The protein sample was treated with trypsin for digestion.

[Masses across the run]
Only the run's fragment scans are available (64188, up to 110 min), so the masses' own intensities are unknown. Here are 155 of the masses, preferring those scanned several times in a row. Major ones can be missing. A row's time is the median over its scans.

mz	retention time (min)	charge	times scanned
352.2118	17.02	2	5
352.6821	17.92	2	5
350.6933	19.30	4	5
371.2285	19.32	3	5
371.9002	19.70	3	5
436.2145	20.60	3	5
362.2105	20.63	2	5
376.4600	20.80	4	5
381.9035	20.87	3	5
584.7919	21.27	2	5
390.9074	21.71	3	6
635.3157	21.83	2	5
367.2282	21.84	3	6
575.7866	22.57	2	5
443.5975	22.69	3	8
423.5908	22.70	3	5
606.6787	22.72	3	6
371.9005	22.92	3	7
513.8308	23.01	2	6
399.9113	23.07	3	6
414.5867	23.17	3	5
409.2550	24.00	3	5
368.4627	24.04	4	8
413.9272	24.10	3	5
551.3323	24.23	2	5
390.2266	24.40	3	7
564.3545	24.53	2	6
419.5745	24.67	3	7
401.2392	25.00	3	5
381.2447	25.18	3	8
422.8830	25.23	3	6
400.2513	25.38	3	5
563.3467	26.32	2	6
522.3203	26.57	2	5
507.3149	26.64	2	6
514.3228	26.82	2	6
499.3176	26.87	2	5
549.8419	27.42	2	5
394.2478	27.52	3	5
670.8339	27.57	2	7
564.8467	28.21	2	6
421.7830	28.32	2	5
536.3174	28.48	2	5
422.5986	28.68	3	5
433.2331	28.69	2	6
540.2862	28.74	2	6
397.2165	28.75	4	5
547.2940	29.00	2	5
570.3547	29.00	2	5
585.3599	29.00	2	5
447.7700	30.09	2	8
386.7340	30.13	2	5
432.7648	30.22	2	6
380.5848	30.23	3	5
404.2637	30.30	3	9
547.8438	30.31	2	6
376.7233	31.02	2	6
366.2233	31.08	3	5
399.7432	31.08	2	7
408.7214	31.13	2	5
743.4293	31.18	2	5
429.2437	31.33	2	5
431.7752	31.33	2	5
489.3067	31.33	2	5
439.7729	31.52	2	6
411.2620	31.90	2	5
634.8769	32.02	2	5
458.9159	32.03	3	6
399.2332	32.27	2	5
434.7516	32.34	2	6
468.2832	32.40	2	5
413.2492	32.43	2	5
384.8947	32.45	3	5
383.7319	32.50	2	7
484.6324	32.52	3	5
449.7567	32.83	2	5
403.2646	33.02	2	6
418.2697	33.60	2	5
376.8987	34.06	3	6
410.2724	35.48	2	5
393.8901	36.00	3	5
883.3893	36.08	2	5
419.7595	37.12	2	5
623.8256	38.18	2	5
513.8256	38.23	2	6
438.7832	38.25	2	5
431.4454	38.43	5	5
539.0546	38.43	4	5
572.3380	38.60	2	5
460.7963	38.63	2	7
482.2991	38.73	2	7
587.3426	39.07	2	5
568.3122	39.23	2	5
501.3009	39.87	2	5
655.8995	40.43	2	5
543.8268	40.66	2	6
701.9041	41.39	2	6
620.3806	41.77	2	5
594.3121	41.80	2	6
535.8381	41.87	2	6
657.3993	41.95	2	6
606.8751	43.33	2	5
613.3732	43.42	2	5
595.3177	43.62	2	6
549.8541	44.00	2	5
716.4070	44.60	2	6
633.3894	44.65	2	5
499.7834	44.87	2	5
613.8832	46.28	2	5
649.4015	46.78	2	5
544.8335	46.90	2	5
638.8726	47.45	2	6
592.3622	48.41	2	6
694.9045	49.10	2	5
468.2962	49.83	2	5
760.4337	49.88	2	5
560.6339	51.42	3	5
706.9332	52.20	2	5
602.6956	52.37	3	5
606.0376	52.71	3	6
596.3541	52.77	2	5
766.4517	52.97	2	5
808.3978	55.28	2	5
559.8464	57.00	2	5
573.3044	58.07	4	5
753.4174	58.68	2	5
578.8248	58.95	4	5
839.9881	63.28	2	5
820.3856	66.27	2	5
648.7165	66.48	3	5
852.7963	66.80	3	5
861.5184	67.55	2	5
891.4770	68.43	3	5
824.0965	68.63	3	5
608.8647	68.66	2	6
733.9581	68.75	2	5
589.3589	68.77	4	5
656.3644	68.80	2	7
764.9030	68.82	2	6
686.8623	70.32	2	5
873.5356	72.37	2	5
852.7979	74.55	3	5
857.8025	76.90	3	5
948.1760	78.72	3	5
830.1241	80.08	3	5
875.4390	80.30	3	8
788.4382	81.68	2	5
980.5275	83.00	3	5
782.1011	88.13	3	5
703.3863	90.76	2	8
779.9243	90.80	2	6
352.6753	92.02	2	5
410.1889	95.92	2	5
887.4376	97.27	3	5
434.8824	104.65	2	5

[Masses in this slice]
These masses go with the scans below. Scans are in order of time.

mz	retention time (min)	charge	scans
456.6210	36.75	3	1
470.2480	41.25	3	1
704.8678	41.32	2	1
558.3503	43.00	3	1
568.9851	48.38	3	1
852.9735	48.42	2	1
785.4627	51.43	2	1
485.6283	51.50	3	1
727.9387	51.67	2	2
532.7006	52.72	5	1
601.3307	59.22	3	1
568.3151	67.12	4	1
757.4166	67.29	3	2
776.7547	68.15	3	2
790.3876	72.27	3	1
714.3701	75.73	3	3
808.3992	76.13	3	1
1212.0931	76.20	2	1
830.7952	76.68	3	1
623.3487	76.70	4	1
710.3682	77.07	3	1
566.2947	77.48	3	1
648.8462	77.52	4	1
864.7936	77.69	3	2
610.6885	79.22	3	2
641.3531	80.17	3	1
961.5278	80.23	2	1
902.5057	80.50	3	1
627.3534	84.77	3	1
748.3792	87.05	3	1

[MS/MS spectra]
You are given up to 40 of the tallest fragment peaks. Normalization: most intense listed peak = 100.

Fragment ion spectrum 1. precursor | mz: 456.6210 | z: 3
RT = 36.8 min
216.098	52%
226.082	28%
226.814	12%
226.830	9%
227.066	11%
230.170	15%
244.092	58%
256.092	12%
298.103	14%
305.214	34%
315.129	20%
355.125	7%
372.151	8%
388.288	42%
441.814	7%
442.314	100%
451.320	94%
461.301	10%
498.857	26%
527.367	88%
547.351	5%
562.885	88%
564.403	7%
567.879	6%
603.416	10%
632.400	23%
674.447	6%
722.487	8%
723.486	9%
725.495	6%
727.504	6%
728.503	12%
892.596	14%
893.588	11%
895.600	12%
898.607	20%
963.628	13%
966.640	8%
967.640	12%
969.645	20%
Assigned peaks:
451.320 → y_1
442.314 → y_2^2
498.857 → y_3^2
527.367 → y_4^2
562.885 → y_5^2
244.092 → b_2
315.129 → b_3
372.151 → b_4
226.082 → b_2-H2O
227.066 → b_2-NH3
298.103 → b_3-NH3
355.125 → b_4-NH3
216.098 → a_2
603.416 → int(GLK[TMTpro])
674.447 → int(AGLK[TMTpro])
305.214 → whole tag
Leading candidate: NEAGLK[TMTpro]K[TMTpro], probability 0.99

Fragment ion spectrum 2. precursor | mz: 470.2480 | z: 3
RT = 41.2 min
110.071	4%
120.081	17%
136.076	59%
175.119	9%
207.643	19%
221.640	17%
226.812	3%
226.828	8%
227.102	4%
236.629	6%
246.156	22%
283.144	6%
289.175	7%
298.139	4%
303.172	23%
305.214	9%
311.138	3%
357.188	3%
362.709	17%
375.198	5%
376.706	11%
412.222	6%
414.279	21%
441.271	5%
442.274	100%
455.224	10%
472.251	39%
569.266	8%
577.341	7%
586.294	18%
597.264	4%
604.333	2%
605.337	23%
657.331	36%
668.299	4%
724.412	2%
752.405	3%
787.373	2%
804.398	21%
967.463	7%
Assigned peaks:
175.119 → y_1
246.156 → y_2
375.198 → y_3
472.251 → y_4
236.629 → y_4^2
586.294 → y_5
657.331 → y_6
804.398 → y_7
967.463 → y_8
442.274 → b_1
221.640 → b_1^2
605.337 → b_2
303.172 → b_2^2
752.405 → b_3
376.706 → b_3^2
412.222 → b_4^2
357.188 → y_3-H2O
455.224 → y_4-NH3
569.266 → y_5-NH3
787.373 → y_7-NH3
414.279 → a_1
577.341 → a_2
724.412 → a_3
227.102 → int(PE)
283.144 → int(YF-CO)
298.139 → int(PEA)
311.138 → int(YF)
110.071 → imm H
120.081 → imm F
136.076 → imm Y
305.214 → whole tag
Leading candidate: [TMTpro]-HYFANPEAR, probability 0.99

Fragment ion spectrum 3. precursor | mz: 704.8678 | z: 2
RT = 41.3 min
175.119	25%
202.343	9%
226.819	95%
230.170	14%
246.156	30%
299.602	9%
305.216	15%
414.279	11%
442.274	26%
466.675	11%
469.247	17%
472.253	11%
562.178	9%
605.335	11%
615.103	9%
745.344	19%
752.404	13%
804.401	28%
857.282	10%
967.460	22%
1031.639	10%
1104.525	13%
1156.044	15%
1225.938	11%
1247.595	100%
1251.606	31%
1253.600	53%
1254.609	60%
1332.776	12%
Same neutral mass as scan 2, at another charge and at about the same time. The peaks in common include that scan's b_1, b_2, b_3, y_1, y_2, y_4, y_7 and y_8.
Assigned peaks:
175.119 → y_1
246.156 → y_2
472.253 → y_4
804.401 → y_7
967.460 → y_8
442.274 → b_1
605.335 → b_2
752.404 → b_3
469.247 → b_5^2
414.279 → a_1
305.216 → whole tag
Leading candidate: [TMTpro]-HYFANPEAR, probability 0.99

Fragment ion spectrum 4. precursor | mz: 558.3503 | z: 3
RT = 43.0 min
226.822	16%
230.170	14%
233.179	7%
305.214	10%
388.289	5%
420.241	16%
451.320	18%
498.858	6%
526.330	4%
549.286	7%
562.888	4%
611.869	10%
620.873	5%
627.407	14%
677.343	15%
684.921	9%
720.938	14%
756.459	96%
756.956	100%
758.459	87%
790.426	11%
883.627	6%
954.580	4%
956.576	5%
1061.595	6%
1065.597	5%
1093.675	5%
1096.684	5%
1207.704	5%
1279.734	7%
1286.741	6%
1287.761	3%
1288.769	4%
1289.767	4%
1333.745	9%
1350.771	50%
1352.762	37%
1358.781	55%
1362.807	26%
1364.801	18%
Compared with scan 1, the neutral mass is about 305.19 Da heavier. The peaks in common include that scan's y_1, y_3^2 and y_5^2. Moved by the same mass: that scan's b_2 to 549.286, b_4 to 677.343.
Assigned peaks:
451.320 → y_1
883.627 → y_2
498.858 → y_3^2
562.888 → y_5^2
627.407 → y_6^2
420.241 → b_1
549.286 → b_2
677.343 → b_4
790.426 → b_5
611.869 → b_6^2
305.214 → whole tag
Leading candidate: [TMTpro]-N[Deamidated]EAGLK[TMTpro]K[TMTpro], probability 0.75; or another sequence or form, probability 0.25

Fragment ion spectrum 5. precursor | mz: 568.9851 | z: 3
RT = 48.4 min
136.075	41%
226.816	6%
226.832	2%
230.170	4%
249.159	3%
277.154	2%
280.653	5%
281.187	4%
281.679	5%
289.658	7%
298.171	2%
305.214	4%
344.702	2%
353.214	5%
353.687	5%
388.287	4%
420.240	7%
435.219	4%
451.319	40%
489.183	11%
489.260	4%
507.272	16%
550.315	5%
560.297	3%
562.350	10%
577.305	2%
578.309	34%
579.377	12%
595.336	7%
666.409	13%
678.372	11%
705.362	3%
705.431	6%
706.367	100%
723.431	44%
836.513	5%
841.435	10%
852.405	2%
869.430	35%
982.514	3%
Assigned peaks:
451.319 → y_1
579.377 → y_2
666.409 → y_3
723.431 → y_4
836.513 → y_5
420.240 → b_1
507.272 → b_2
578.309 → b_3
706.367 → b_4
869.430 → b_5
982.514 → b_6
562.350 → y_2-NH3
281.679 → y_2-NH3^2
353.214 → y_4-H2O^2
489.260 → b_2-H2O
560.297 → b_3-H2O
852.405 → b_5-NH3
550.315 → a_3
678.372 → a_4
841.435 → a_5
249.159 → int(YL-CO)
277.154 → int(YL)
136.075 → imm Y
305.214 → whole tag
Leading candidate: [TMTpro]-DSAQYLGSQK[TMTpro], probability 0.99

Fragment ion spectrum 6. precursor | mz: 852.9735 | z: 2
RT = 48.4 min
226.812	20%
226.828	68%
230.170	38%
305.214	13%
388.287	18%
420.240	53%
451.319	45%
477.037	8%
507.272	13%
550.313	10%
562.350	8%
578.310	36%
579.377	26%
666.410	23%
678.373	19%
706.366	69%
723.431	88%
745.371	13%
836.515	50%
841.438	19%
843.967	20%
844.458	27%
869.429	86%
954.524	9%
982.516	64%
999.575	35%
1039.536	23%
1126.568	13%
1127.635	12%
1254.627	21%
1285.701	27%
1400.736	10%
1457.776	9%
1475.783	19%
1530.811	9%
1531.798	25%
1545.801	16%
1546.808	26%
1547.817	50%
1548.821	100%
The same neutral mass as scan 5, in a different charge state and at about the same time. The peaks in common include scan 5's b_4, b_5, b_6, y_1, y_2, y_3, y_4 and y_5.
Assigned peaks:
451.319 → y_1
579.377 → y_2
666.410 → y_3
723.431 → y_4
836.515 → y_5
999.575 → y_6
1127.635 → y_7
1285.701 → y_9
420.240 → b_1
507.272 → b_2
578.310 → b_3
706.366 → b_4
869.429 → b_5
982.516 → b_6
1039.536 → b_7
1126.568 → b_8
1254.627 → b_9
562.350 → y_2-NH3
550.313 → a_3
678.373 → a_4
841.438 → a_5
954.524 → a_6
843.967 → precursor-H2O^2
844.458 → precursor-NH3^2
305.214 → whole tag
Leading candidate: [TMTpro]-DSAQYLGSQK[TMTpro], probability 0.99

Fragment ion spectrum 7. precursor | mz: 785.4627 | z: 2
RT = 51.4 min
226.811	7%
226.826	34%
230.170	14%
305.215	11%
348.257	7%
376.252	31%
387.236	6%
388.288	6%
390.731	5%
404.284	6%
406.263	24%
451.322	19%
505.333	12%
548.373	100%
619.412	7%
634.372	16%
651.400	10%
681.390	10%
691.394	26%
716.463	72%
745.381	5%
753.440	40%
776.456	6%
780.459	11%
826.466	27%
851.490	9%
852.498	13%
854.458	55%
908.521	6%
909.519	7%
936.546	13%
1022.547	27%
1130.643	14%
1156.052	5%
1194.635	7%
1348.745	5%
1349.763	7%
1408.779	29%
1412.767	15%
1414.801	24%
Assigned peaks:
451.322 → y_1
548.373 → y_2
619.412 → y_3
716.463 → y_4
936.546 → y_6
406.263 → b_1
505.333 → b_2
634.372 → b_3
691.394 → b_4
854.458 → b_5
1022.547 → b_7
826.466 → a_5
776.456 → precursor-H2O^2
305.215 → whole tag
Leading candidate: [TMTpro]-TVEGYPAPK[TMTpro], probability 0.99

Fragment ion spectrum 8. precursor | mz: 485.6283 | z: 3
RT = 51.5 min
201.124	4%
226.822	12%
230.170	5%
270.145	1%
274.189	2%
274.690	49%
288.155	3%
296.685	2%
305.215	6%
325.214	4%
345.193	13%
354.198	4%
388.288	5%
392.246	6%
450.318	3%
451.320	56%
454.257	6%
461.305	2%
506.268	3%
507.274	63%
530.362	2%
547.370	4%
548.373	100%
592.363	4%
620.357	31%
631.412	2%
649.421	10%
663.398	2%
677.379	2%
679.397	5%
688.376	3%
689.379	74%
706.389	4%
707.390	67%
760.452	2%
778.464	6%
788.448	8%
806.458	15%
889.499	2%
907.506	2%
Assigned peaks:
451.320 → y_1
548.373 → y_2
274.690 → y_2^2
649.421 → y_3
325.214 → y_3^2
392.246 → b_1
507.274 → b_2
620.357 → b_3
707.390 → b_4
806.458 → b_5
907.506 → b_6
530.362 → y_2-H2O
631.412 → y_3-H2O
689.379 → b_4-H2O
788.448 → b_5-H2O
889.499 → b_6-H2O
592.363 → a_3
679.397 → a_4
778.464 → a_5
201.124 → int(IS)
270.145 → int(SVT-H2O)
288.155 → int(SVT)
305.215 → whole tag
Leading candidate: [TMTpro]-SDISVTPK[TMTpro], probability 0.99

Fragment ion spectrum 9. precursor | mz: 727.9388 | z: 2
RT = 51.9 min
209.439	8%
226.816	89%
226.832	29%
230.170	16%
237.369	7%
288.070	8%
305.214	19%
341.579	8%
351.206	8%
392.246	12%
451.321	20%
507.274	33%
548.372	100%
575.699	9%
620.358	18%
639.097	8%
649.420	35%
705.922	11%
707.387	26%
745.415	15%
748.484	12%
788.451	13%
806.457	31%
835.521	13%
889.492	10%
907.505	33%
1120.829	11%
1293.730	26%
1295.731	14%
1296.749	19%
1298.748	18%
Same neutral mass as scan 8, at another charge and at about the same time. Shared peaks include scan 8's b_2, b_3, b_4, b_5, b_6, y_1, y_2 and y_3.
Assigned peaks:
451.321 → y_1
548.372 → y_2
649.420 → y_3
748.484 → y_4
835.521 → y_5
392.246 → b_1
507.274 → b_2
620.358 → b_3
707.387 → b_4
806.457 → b_5
907.505 → b_6
788.451 → b_5-H2O
889.492 → b_6-H2O
305.214 → whole tag
Leading candidate: [TMTpro]-SDISVTPK[TMTpro], probability 0.99

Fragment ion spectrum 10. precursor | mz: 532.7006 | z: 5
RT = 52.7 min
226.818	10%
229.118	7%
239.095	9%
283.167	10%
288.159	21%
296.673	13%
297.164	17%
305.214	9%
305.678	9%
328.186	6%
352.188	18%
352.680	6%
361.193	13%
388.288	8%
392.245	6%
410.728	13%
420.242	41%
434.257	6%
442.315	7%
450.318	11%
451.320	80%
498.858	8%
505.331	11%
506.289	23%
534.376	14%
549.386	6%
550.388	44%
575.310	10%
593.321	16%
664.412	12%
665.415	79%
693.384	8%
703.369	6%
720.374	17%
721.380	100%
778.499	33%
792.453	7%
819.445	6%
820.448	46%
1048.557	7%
Assigned peaks: none
Leading candidate: no confident match
Some peaks fit a peptide that may have been co-isolated: [TMTpro]-SNSQVIDVK[TMTpro] (3+, m/z 533.32): y_1 451.320, b_2 506.289, y_2 550.388, b_3 593.321, y_3 665.415, b_4 721.380, y_4 778.499, b_5 820.448, b_7 1048.557

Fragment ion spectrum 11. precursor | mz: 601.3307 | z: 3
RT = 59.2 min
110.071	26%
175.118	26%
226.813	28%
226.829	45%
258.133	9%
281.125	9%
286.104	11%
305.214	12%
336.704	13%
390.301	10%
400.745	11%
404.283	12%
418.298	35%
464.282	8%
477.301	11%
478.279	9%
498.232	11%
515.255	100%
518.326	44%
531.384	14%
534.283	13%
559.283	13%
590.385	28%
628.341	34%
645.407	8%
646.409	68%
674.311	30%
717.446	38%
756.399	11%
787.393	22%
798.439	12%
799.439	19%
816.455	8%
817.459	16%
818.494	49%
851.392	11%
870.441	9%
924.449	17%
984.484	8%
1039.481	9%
Assigned peaks:
175.118 → y_1
515.255 → y_4
258.133 → y_4^2
628.341 → y_5
756.399 → y_6
870.441 → y_7
984.484 → y_8
418.298 → b_1
531.384 → b_2
646.409 → b_3
717.446 → b_4
818.494 → b_5
498.232 → y_4-NH3
390.301 → a_1
305.214 → whole tag
Leading candidate: [TMTpro]-ILDATNNQLPQDR, probability 0.50; or [TMTpro]-IIDATNNQLPQDR, probability 0.50

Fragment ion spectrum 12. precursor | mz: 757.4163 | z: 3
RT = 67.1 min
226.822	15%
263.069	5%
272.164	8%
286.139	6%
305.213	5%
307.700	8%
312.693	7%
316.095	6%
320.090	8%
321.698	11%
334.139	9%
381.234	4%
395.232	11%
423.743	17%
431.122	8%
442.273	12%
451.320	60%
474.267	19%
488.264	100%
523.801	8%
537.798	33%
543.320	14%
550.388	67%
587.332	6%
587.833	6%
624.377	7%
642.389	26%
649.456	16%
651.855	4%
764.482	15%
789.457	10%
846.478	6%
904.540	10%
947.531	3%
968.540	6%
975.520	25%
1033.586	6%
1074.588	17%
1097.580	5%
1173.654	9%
Assigned peaks:
451.320 → y_1
550.388 → y_2
649.456 → y_3
764.482 → y_4
968.540 → y_6
1097.580 → y_7
442.273 → b_1
543.320 → b_2
272.164 → b_2^2
642.389 → b_3
321.698 → b_3^2
789.457 → b_4
395.232 → b_4^2
846.478 → b_5
423.743 → b_5^2
975.520 → b_6
488.264 → b_6^2
1074.588 → b_7
537.798 → b_7^2
1173.654 → b_8
587.332 → b_8^2
651.855 → b_9^2
904.540 → y_6-CH4SO
1033.586 → y_7-CH4SO
624.377 → b_3-H2O
312.693 → b_3-H2O^2
947.531 → a_6
263.069 → int(M[Oxidation]D)
286.139 → int(GEV)
320.090 → int(GM[Oxidation]D)
334.139 → int(FGE)
305.213 → whole tag
587.833 → b_8^2 13C
Leading candidate: [TMTpro]-HTVFGEVVEGM[Oxidation]DVVK[TMTpro], probability 0.99

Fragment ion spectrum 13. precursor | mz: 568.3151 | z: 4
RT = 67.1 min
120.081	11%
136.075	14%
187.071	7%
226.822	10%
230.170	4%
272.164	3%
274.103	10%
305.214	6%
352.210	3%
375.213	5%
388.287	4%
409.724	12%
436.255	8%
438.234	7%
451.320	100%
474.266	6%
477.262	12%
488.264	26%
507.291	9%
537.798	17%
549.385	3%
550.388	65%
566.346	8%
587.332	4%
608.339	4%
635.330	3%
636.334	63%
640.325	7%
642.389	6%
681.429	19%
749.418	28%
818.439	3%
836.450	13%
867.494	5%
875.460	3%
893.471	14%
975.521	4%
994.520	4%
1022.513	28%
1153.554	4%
The same neutral mass as scan 12, at another charge and at about the same time. Shared peaks include that scan's b_2^2, b_3, b_6, b_6^2, b_7^2, b_8^2, y_1 and y_2.
Assigned peaks:
451.320 → y_1
550.388 → y_2
272.164 → b_2^2
642.389 → b_3
975.521 → b_6
488.264 → b_6^2
537.798 → b_7^2
587.332 → b_8^2
187.071 → int(GE)
120.081 → imm F
305.214 → whole tag
Leading candidate: [TMTpro]-HTVFGEVVEGM[Oxidation]DVVK[TMTpro], probability 0.99

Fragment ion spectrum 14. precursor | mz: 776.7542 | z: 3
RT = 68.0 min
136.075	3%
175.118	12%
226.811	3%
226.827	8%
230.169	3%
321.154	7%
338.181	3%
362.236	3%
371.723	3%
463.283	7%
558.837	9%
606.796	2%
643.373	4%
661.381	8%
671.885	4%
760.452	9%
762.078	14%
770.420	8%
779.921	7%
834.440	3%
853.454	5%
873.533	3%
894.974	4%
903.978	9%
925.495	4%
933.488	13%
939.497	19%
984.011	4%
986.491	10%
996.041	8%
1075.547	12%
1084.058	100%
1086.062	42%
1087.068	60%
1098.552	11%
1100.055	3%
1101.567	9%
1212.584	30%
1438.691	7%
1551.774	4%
Assigned peaks:
175.118 → y_1
338.181 → y_2
770.420 → y_6
986.491 → y_8
1212.584 → y_10
606.796 → y_10^2
834.440 → y_14^2
933.488 → y_16^2
984.011 → y_17^2
362.236 → b_1
463.283 → b_2
661.381 → b_4
760.452 → b_5
873.533 → b_6
558.837 → b_8^2
671.885 → b_10^2
779.921 → b_12^2
853.454 → b_13^2
903.978 → b_14^2
939.497 → b_15^2
996.041 → b_16^2
321.154 → y_2-NH3
1438.691 → y_12-NH3
1551.774 → y_13-NH3
643.373 → b_4-H2O
894.974 → b_14-H2O^2
136.075 → imm Y
Leading candidate: [TMTpro]-GTPTVISRPESEFTAIYR, probability 0.99

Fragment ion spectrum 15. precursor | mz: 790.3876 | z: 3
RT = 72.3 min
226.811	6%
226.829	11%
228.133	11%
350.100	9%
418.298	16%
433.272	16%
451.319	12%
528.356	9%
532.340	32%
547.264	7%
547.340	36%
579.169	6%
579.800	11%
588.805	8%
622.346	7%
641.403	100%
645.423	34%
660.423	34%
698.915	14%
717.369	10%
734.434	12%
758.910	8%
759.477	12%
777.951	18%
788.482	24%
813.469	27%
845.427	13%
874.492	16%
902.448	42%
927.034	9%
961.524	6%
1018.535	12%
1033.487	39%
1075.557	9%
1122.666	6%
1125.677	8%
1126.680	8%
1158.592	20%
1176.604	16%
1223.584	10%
Assigned peaks:
547.264 → y_5
717.369 → y_7
845.427 → y_9
902.448 → y_10
1033.487 → y_11
433.272 → b_1
532.340 → b_2
645.423 → b_3
874.492 → b_5
961.524 → b_6
1223.584 → b_8
350.100 → int(DSM[Oxidation])
Leading candidate: [TMTpro]-QVINDSM[Oxidation]DIMGGAGISMGPR, probability 0.99

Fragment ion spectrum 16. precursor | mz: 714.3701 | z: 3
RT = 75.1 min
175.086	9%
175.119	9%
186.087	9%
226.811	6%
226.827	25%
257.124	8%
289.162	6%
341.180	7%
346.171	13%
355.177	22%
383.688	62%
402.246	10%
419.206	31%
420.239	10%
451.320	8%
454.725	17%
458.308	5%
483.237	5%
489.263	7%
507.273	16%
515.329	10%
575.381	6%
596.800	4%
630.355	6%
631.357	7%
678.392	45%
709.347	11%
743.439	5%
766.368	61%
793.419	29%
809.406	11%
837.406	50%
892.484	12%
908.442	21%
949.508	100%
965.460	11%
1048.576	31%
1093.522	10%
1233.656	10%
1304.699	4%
Assigned peaks:
175.119 → y_1
289.162 → y_2
402.246 → y_3
515.329 → y_4
678.392 → y_5
793.419 → y_6
892.484 → y_7
949.508 → y_8
1048.576 → y_9
1233.656 → y_11
1304.699 → y_12
420.239 → b_1
507.273 → b_2
709.347 → b_3
766.368 → b_4
837.406 → b_5
908.442 → b_6
965.460 → b_7
1093.522 → b_8
809.406 → y_15-NH3^2
489.263 → b_2-H2O
186.087 → int(GQ)
257.124 → int(AGQ)
Leading candidate: [TMTpro]-DSW[Oxidation]GAAGQVGVDYLINR, probability 0.90

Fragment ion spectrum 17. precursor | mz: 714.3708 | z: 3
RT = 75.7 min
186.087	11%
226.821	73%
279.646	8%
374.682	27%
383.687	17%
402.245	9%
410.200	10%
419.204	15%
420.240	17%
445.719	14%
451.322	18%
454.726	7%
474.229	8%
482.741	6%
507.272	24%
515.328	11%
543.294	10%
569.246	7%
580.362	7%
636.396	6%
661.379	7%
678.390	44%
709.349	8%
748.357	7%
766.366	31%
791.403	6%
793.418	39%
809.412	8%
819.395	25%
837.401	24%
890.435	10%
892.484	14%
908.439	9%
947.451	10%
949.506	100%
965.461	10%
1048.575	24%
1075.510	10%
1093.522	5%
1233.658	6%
Same precursor as scan 16. Shared peaks include scan 16's y_3, y_4, y_5, y_6, y_7, y_8, y_9 and y_11.
Assigned peaks:
402.245 → y_3
515.328 → y_4
678.390 → y_5
793.418 → y_6
892.484 → y_7
949.506 → y_8
1048.575 → y_9
1233.658 → y_11
420.240 → b_1
507.272 → b_2
709.349 → b_3
766.366 → b_4
837.401 → b_5
908.439 → b_6
965.461 → b_7
1093.522 → b_8
748.357 → b_4-H2O
819.395 → b_5-H2O
890.435 → b_6-H2O
947.451 → b_7-H2O
1075.510 → b_8-H2O
809.412 → a_5
186.087 → int(GQ)
Leading candidate: [TMTpro]-DSW[Oxidation]GAAGQVGVDYLINR, probability 0.90

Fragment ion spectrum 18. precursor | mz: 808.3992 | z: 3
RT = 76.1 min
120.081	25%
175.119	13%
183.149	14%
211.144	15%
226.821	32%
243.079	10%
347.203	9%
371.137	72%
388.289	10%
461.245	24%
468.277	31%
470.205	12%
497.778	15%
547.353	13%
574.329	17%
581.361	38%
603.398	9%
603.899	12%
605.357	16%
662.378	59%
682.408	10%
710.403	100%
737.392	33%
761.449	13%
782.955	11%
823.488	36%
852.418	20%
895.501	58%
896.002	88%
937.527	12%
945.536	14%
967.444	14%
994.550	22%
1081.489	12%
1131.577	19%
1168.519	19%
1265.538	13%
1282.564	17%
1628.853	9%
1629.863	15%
Assigned peaks:
175.119 → y_1
347.203 → y_3
461.245 → y_4
574.329 → y_5
737.392 → y_6
852.418 → y_7
967.444 → y_8
1081.489 → y_9
1168.519 → y_10
1282.564 → y_11
468.277 → b_1
581.361 → b_2
710.403 → b_3
823.488 → b_4
937.527 → b_5
994.550 → b_6
1265.538 → y_11-NH3
682.408 → a_3
120.081 → imm F
Leading candidate: [TMTpro]-YLEINGFNSNDDYINTAR, probability 0.99

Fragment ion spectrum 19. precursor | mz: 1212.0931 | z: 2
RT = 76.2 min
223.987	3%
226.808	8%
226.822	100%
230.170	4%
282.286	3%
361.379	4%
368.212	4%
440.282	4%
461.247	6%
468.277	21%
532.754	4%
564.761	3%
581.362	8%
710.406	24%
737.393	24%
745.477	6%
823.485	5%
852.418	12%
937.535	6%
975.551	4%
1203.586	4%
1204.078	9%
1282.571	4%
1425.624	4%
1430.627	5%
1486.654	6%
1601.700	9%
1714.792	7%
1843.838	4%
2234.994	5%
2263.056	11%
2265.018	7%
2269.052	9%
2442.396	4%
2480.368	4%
The same neutral mass as scan 18, in a different charge state and at about the same time. Shared peaks include that scan's b_2, b_3, b_4, b_5, y_4, y_6, y_7 and y_11.
Assigned peaks:
461.247 → y_4
737.393 → y_6
852.418 → y_7
1282.571 → y_11
1486.654 → y_13
468.277 → b_1
581.362 → b_2
710.406 → b_3
823.485 → b_4
937.535 → b_5
440.282 → a_1
1203.586 → precursor-NH3^2
1204.078 → precursor-NH3^2 13C
Leading candidate: [TMTpro]-YLEINGFNSNDDYINTAR, probability 0.99

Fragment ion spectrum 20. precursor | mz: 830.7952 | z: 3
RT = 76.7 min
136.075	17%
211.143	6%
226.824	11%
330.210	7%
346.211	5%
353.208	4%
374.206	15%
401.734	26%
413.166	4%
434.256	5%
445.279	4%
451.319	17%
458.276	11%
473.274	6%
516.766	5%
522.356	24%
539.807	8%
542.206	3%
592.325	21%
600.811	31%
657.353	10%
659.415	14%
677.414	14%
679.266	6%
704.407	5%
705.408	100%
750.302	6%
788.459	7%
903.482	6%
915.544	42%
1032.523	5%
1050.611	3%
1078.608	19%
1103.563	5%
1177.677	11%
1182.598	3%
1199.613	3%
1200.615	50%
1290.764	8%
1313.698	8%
Assigned peaks:
451.319 → y_1
522.356 → y_2
659.415 → y_3
330.210 → y_3^2
788.459 → y_4
903.482 → y_5
1032.523 → y_6
516.766 → y_6^2
1103.563 → y_7
1200.615 → y_8
600.811 → y_8^2
1313.698 → y_9
657.353 → y_9^2
434.256 → b_1
592.325 → b_3
705.408 → b_4
915.544 → b_6
1078.608 → b_7
1177.677 → b_8
1290.764 → b_9
1182.598 → y_8-H2O
677.414 → a_4
1050.611 → a_7
211.143 → int(IP)
374.206 → int(PLY)
413.166 → int(PAED)
473.274 → int(PLYV)
542.206 → int(PAEDE)
679.266 → int(PAEDEH)
136.075 → imm Y
Leading candidate: [TMTpro]-ETGIPLYVLPAEDEHAK[TMTpro], probability 0.99

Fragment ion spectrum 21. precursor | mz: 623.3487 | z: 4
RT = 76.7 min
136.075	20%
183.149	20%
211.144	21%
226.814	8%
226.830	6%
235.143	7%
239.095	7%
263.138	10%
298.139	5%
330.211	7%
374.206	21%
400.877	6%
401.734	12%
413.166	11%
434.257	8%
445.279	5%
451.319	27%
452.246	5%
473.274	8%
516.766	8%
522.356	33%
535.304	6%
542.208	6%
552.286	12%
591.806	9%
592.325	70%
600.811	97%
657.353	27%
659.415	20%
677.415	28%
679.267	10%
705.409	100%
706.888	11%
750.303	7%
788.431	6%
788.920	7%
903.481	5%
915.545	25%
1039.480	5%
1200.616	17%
The same neutral mass as scan 20, in a different charge state and at about the same time. Recurring here: that scan's y_2, y_3, y_3^2, y_5, y_6^2, y_8, y_8^2 and y_9^2.
Assigned peaks:
451.319 → y_1
522.356 → y_2
659.415 → y_3
330.211 → y_3^2
903.481 → y_5
452.246 → y_5^2
516.766 → y_6^2
552.286 → y_7^2
1200.616 → y_8
600.811 → y_8^2
400.877 → y_8^3
657.353 → y_9^2
706.888 → y_10^2
434.257 → b_1
535.304 → b_2
592.325 → b_3
705.409 → b_4
915.545 → b_6
591.806 → y_8-H2O^2
677.415 → a_4
183.149 → int(IP-CO)
211.144 → int(IP)
235.143 → int(YV-CO)
263.138 → int(YV)
298.139 → int(PAE)
374.206 → int(PLY)
413.166 → int(PAED)
473.274 → int(PLYV)
542.208 → int(PAEDE)
679.267 → int(PAEDEH)
136.075 → imm Y
Leading candidate: [TMTpro]-ETGIPLYVLPAEDEHAK[TMTpro], probability 0.99

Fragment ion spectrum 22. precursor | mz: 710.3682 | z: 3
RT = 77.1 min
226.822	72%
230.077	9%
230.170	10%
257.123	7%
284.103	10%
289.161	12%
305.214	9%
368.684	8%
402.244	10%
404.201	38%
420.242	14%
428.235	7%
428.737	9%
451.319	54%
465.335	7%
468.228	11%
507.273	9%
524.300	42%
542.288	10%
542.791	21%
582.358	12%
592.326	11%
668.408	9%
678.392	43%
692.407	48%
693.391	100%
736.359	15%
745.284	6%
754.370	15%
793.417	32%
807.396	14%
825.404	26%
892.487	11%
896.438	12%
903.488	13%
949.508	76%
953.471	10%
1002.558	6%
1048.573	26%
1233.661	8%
Compared with scan 16, the neutral mass is about 12.01 Da lighter. Shared peaks include that scan's y_2, y_3, y_5, y_6, y_7, y_8, y_9 and y_11. Shifted by that mass: scan 16's b_4 to 754.370, b_5 to 825.404, b_6 to 896.438, b_7 to 953.471.
Assigned peaks:
289.161 → y_2
402.244 → y_3
678.392 → y_5
793.417 → y_6
892.487 → y_7
949.508 → y_8
1048.573 → y_9
1233.661 → y_11
420.242 → b_1
507.273 → b_2
754.370 → b_4
825.404 → b_5
896.438 → b_6
953.471 → b_7
736.359 → b_4-H2O
807.396 → b_5-H2O
257.123 → int(AGQ)
305.214 → whole tag
Leading candidate: [TMTpro]-DSW[Trp->Kynurenin]GAAGQVGVDYLINR, probability 0.90

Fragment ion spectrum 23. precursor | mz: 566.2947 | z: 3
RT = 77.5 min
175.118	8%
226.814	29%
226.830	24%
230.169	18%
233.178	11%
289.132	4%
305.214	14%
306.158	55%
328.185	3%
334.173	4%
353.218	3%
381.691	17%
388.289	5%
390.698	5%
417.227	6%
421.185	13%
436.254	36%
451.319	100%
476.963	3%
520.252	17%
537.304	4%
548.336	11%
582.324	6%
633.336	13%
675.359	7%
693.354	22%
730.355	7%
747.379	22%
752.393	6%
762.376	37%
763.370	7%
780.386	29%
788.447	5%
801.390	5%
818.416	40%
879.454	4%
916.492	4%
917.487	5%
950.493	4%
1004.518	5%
Assigned peaks:
175.118 → y_1
306.158 → y_2
421.185 → y_3
520.252 → y_4
633.336 → y_5
747.379 → y_6
818.416 → y_7
917.487 → y_8
1004.518 → y_9
436.254 → b_1
693.354 → b_3
780.386 → b_4
879.454 → b_5
950.493 → b_6
289.132 → y_2-NH3
730.355 → y_6-NH3
801.390 → y_7-NH3
762.376 → b_4-H2O
537.304 → a_2
752.393 → a_4
328.185 → int(LVD)
305.214 → whole tag
Leading candidate: [TMTpro]-MEQSVANLVDMR, probability 0.99

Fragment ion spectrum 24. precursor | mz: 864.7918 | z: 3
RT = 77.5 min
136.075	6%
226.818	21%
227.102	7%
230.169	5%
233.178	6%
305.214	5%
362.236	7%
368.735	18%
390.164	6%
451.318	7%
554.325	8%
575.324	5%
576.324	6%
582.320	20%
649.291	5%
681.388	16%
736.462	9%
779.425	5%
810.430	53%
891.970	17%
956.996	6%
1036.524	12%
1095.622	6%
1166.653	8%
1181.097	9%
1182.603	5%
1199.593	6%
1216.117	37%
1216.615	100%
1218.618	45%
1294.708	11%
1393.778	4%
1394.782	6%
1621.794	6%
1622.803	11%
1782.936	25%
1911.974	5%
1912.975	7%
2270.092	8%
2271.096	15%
Assigned peaks:
451.318 → y_1
736.462 → y_3
368.735 → y_3^2
1095.622 → y_6
1166.653 → y_7
1294.708 → y_8
1393.778 → y_9
1782.936 → y_12
891.970 → y_12^2
1911.974 → y_13
362.236 → b_1
582.320 → b_3
681.388 → b_4
810.430 → b_5
1036.524 → b_7
1199.593 → b_8
554.325 → a_3
227.102 → int(EP)
390.164 → int(PEY)
136.075 → imm Y
305.214 → whole tag
1394.782 → y_9 13C
1912.975 → y_13 13C
Leading candidate: [TMTpro]-GGYVEPEYVQAMLDREK[TMTpro], probability 0.99

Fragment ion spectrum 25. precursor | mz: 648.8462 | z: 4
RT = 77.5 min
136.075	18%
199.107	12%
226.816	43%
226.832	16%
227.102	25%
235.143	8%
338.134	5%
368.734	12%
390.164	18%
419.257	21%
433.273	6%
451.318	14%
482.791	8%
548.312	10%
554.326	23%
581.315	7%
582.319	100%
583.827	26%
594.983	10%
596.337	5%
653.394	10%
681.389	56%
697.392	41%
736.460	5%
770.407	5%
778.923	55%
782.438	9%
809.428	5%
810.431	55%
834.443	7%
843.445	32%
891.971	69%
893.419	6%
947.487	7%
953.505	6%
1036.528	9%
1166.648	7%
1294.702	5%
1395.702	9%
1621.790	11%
The same neutral mass as scan 24, at another charge and at about the same time. Recurring here: scan 24's b_5, b_7, y_1, y_3, y_3^2, y_7, y_8 and y_12^2.
Assigned peaks:
451.318 → y_1
736.460 → y_3
368.734 → y_3^2
482.791 → y_5^2
548.312 → y_6^2
1166.648 → y_7
583.827 → y_7^2
1294.702 → y_8
697.392 → y_9^2
778.923 → y_10^2
843.445 → y_11^2
891.971 → y_12^2
594.983 → y_12^3
419.257 → b_2
582.319 → b_3
681.389 → b_4
810.431 → b_5
1036.528 → b_7
770.407 → y_10-NH3^2
834.443 → y_11-H2O^2
947.487 → y_13-H2O^2
554.326 → a_3
653.394 → a_4
782.438 → a_5
199.107 → int(EP-CO)
227.102 → int(EP)
390.164 → int(PEY)
136.075 → imm Y
Leading candidate: [TMTpro]-GGYVEPEYVQAMLDREK[TMTpro], probability 0.99

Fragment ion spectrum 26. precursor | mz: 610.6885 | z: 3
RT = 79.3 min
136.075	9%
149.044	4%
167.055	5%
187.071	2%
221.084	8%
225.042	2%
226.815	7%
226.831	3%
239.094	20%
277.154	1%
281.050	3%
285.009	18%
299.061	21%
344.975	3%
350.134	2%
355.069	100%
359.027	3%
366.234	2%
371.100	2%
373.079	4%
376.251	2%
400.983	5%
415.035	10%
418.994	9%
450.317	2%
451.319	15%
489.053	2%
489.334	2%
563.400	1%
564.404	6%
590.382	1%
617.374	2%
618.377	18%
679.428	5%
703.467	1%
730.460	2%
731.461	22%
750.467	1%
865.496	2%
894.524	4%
Assigned peaks:
451.319 → y_1
564.404 → y_2
679.428 → y_3
750.467 → y_4
865.496 → y_5
376.251 → b_1
489.334 → b_2
618.377 → b_3
731.461 → b_4
894.524 → b_5
590.382 → a_3
703.467 → a_4
350.134 → int(YAD)
136.075 → imm Y
Leading candidate: [TMTpro]-ALELYADADLK[TMTpro], probability 0.99

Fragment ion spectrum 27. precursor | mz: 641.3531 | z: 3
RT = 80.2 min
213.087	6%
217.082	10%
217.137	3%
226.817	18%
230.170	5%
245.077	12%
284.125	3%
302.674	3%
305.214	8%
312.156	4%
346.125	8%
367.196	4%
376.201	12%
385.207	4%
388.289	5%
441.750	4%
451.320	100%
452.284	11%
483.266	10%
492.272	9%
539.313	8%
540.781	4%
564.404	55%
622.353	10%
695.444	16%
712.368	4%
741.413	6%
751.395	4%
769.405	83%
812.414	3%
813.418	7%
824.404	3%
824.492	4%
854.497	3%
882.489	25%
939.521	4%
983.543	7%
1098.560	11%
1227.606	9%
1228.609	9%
Assigned peaks:
451.320 → y_1
564.404 → y_2
695.444 → y_3
824.492 → y_4
939.521 → y_5
452.284 → b_1
539.313 → b_2
769.405 → b_4
882.489 → b_5
983.543 → b_6
1098.560 → b_7
1227.606 → b_8
622.353 → b_3-H2O
751.395 → b_4-H2O
741.413 → a_4
854.497 → a_5
217.082 → int(TD)
245.077 → int(DE)
346.125 → int(TDE)
305.214 → whole tag
1228.609 → b_8 13C
Leading candidate: [TMTpro]-FSTELTDEMIK[TMTpro], probability 0.99

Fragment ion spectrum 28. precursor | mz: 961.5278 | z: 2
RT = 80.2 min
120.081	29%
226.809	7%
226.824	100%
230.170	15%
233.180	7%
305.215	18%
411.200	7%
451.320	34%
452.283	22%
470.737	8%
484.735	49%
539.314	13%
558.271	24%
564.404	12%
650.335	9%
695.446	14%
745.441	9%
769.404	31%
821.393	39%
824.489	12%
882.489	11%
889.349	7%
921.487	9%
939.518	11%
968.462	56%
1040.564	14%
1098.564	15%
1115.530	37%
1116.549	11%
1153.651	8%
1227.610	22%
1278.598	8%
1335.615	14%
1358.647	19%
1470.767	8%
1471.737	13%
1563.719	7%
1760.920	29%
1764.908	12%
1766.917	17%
Same neutral mass as scan 27, in a different charge state and at about the same time. Recurring here: scan 27's b_5, b_7, b_8, y_1, y_2, y_3, y_4 and y_5.
Assigned peaks:
451.320 → y_1
564.404 → y_2
695.446 → y_3
824.489 → y_4
939.518 → y_5
1040.564 → y_6
1153.651 → y_7
1470.767 → y_10
452.283 → b_1
539.314 → b_2
769.404 → b_4
882.489 → b_5
1098.564 → b_7
1227.610 → b_8
1358.647 → b_9
1471.737 → b_10
120.081 → imm F
305.215 → whole tag
Leading candidate: [TMTpro]-FSTELTDEMIK[TMTpro], probability 0.99

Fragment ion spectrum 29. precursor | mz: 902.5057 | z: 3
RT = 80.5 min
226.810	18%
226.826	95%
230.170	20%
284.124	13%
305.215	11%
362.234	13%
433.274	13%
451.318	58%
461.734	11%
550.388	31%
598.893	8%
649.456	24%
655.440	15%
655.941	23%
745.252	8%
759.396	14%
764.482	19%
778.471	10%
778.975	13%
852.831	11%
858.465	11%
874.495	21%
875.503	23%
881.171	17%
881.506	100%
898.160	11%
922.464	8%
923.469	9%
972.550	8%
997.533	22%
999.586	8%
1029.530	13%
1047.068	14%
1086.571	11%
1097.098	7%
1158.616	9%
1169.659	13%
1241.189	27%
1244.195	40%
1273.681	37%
Assigned peaks:
451.318 → y_1
550.388 → y_2
649.456 → y_3
764.482 → y_4
598.893 → y_5^2
655.440 → y_6^2
778.471 → y_8^2
362.234 → b_1
433.274 → b_2
922.464 → b_6
759.396 → b_5-CH4SO
858.465 → b_6-CH4SO
1086.571 → b_8-CH4SO
881.171 → precursor-CH4SO^3
305.215 → whole tag
655.941 → y_6^2 13C
778.975 → y_8^2 13C
923.469 → b_6 13C
Leading candidate: [TMTpro]-GAM[Oxidation]ENVIDMDLK[TMTpro]DVVK[TMTpro], probability 0.99

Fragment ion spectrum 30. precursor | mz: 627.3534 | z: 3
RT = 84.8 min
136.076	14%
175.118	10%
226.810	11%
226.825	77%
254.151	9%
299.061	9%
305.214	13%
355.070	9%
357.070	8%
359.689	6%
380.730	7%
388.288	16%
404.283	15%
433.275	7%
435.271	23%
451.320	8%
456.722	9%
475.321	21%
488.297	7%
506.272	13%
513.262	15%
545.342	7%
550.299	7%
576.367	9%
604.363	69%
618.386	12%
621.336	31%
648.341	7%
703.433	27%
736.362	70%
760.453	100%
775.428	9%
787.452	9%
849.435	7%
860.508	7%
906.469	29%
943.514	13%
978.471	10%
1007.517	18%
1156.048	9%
Assigned peaks:
175.118 → y_1
435.271 → y_3
550.299 → y_4
621.336 → y_5
736.362 → y_6
906.469 → y_8
1007.517 → y_9
404.283 → b_1
475.321 → b_2
604.363 → b_3
703.433 → b_4
760.453 → b_5
576.367 → a_3
305.214 → whole tag
Leading candidate: [TMTpro]-VAEVGITGLN[Deamidated]ADFLR, probability 0.99

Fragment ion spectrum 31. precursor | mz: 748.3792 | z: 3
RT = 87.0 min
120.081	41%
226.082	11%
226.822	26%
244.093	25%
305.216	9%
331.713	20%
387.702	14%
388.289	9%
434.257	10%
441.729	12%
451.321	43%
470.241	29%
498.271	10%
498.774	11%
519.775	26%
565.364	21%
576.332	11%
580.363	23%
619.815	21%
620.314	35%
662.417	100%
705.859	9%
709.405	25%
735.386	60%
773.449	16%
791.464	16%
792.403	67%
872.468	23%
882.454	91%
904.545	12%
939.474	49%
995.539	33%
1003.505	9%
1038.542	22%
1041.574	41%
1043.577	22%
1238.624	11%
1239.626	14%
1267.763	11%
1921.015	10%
Assigned peaks:
451.321 → y_1
580.363 → y_2
709.405 → y_3
872.468 → y_4
1003.505 → y_5
434.257 → b_1
576.332 → b_3
792.403 → b_5
939.474 → b_6
1038.542 → b_7
120.081 → imm F
305.216 → whole tag
Leading candidate: [TMTpro]-EAATDFVMAMYEEK[TMTpro], probability 0.99
Another precursor seems to contribute: [TMTpro]-TVDDFINEVIEPNK[TMTpro] (3+, m/z 747.75): y_2 565.364, y_3 662.417, b_4 735.386, b_5 882.454, y_5 904.545, b_6 995.539, b_8 1238.624

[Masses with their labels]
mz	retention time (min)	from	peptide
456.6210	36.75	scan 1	NEAGLK[TMTpro]K[TMTpro]
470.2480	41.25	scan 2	[TMTpro]-HYFANPEAR
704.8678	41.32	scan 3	[TMTpro]-HYFANPEAR
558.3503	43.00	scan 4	[TMTpro]-N[Deamidated]EAGLK[TMTpro]K[TMTpro] (uncertain)
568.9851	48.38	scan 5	[TMTpro]-DSAQYLGSQK[TMTpro]
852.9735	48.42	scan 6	[TMTpro]-DSAQYLGSQK[TMTpro]
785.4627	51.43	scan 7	[TMTpro]-TVEGYPAPK[TMTpro]
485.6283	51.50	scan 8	[TMTpro]-SDISVTPK[TMTpro]
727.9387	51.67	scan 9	[TMTpro]-SDISVTPK[TMTpro]
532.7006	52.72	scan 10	no label
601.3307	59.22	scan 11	[TMTpro]-ILDATNNQLPQDR (I or L uncertain)
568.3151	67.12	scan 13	[TMTpro]-HTVFGEVVEGM[Oxidation]DVVK[TMTpro]
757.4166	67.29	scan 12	[TMTpro]-HTVFGEVVEGM[Oxidation]DVVK[TMTpro]
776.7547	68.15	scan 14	[TMTpro]-GTPTVISRPESEFTAIYR
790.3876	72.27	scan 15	[TMTpro]-QVINDSM[Oxidation]DIMGGAGISMGPR
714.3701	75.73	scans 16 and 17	[TMTpro]-DSW[Oxidation]GAAGQVGVDYLINR
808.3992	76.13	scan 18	[TMTpro]-YLEINGFNSNDDYINTAR
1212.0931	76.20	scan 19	[TMTpro]-YLEINGFNSNDDYINTAR
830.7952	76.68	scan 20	[TMTpro]-ETGIPLYVLPAEDEHAK[TMTpro]
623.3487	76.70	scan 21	[TMTpro]-ETGIPLYVLPAEDEHAK[TMTpro]
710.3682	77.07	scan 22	[TMTpro]-DSW[Trp->Kynurenin]GAAGQVGVDYLINR
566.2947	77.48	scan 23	[TMTpro]-MEQSVANLVDMR
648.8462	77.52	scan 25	[TMTpro]-GGYVEPEYVQAMLDREK[TMTpro]
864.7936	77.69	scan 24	[TMTpro]-GGYVEPEYVQAMLDREK[TMTpro]
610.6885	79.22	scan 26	[TMTpro]-ALELYADADLK[TMTpro]
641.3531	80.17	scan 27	[TMTpro]-FSTELTDEMIK[TMTpro]
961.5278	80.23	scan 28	[TMTpro]-FSTELTDEMIK[TMTpro]
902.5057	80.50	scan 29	[TMTpro]-GAM[Oxidation]ENVIDMDLK[TMTpro]DVVK[TMTpro]
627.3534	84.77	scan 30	[TMTpro]-VAEVGITGLN[Deamidated]ADFLR
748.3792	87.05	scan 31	[TMTpro]-EAATDFVMAMYEEK[TMTpro]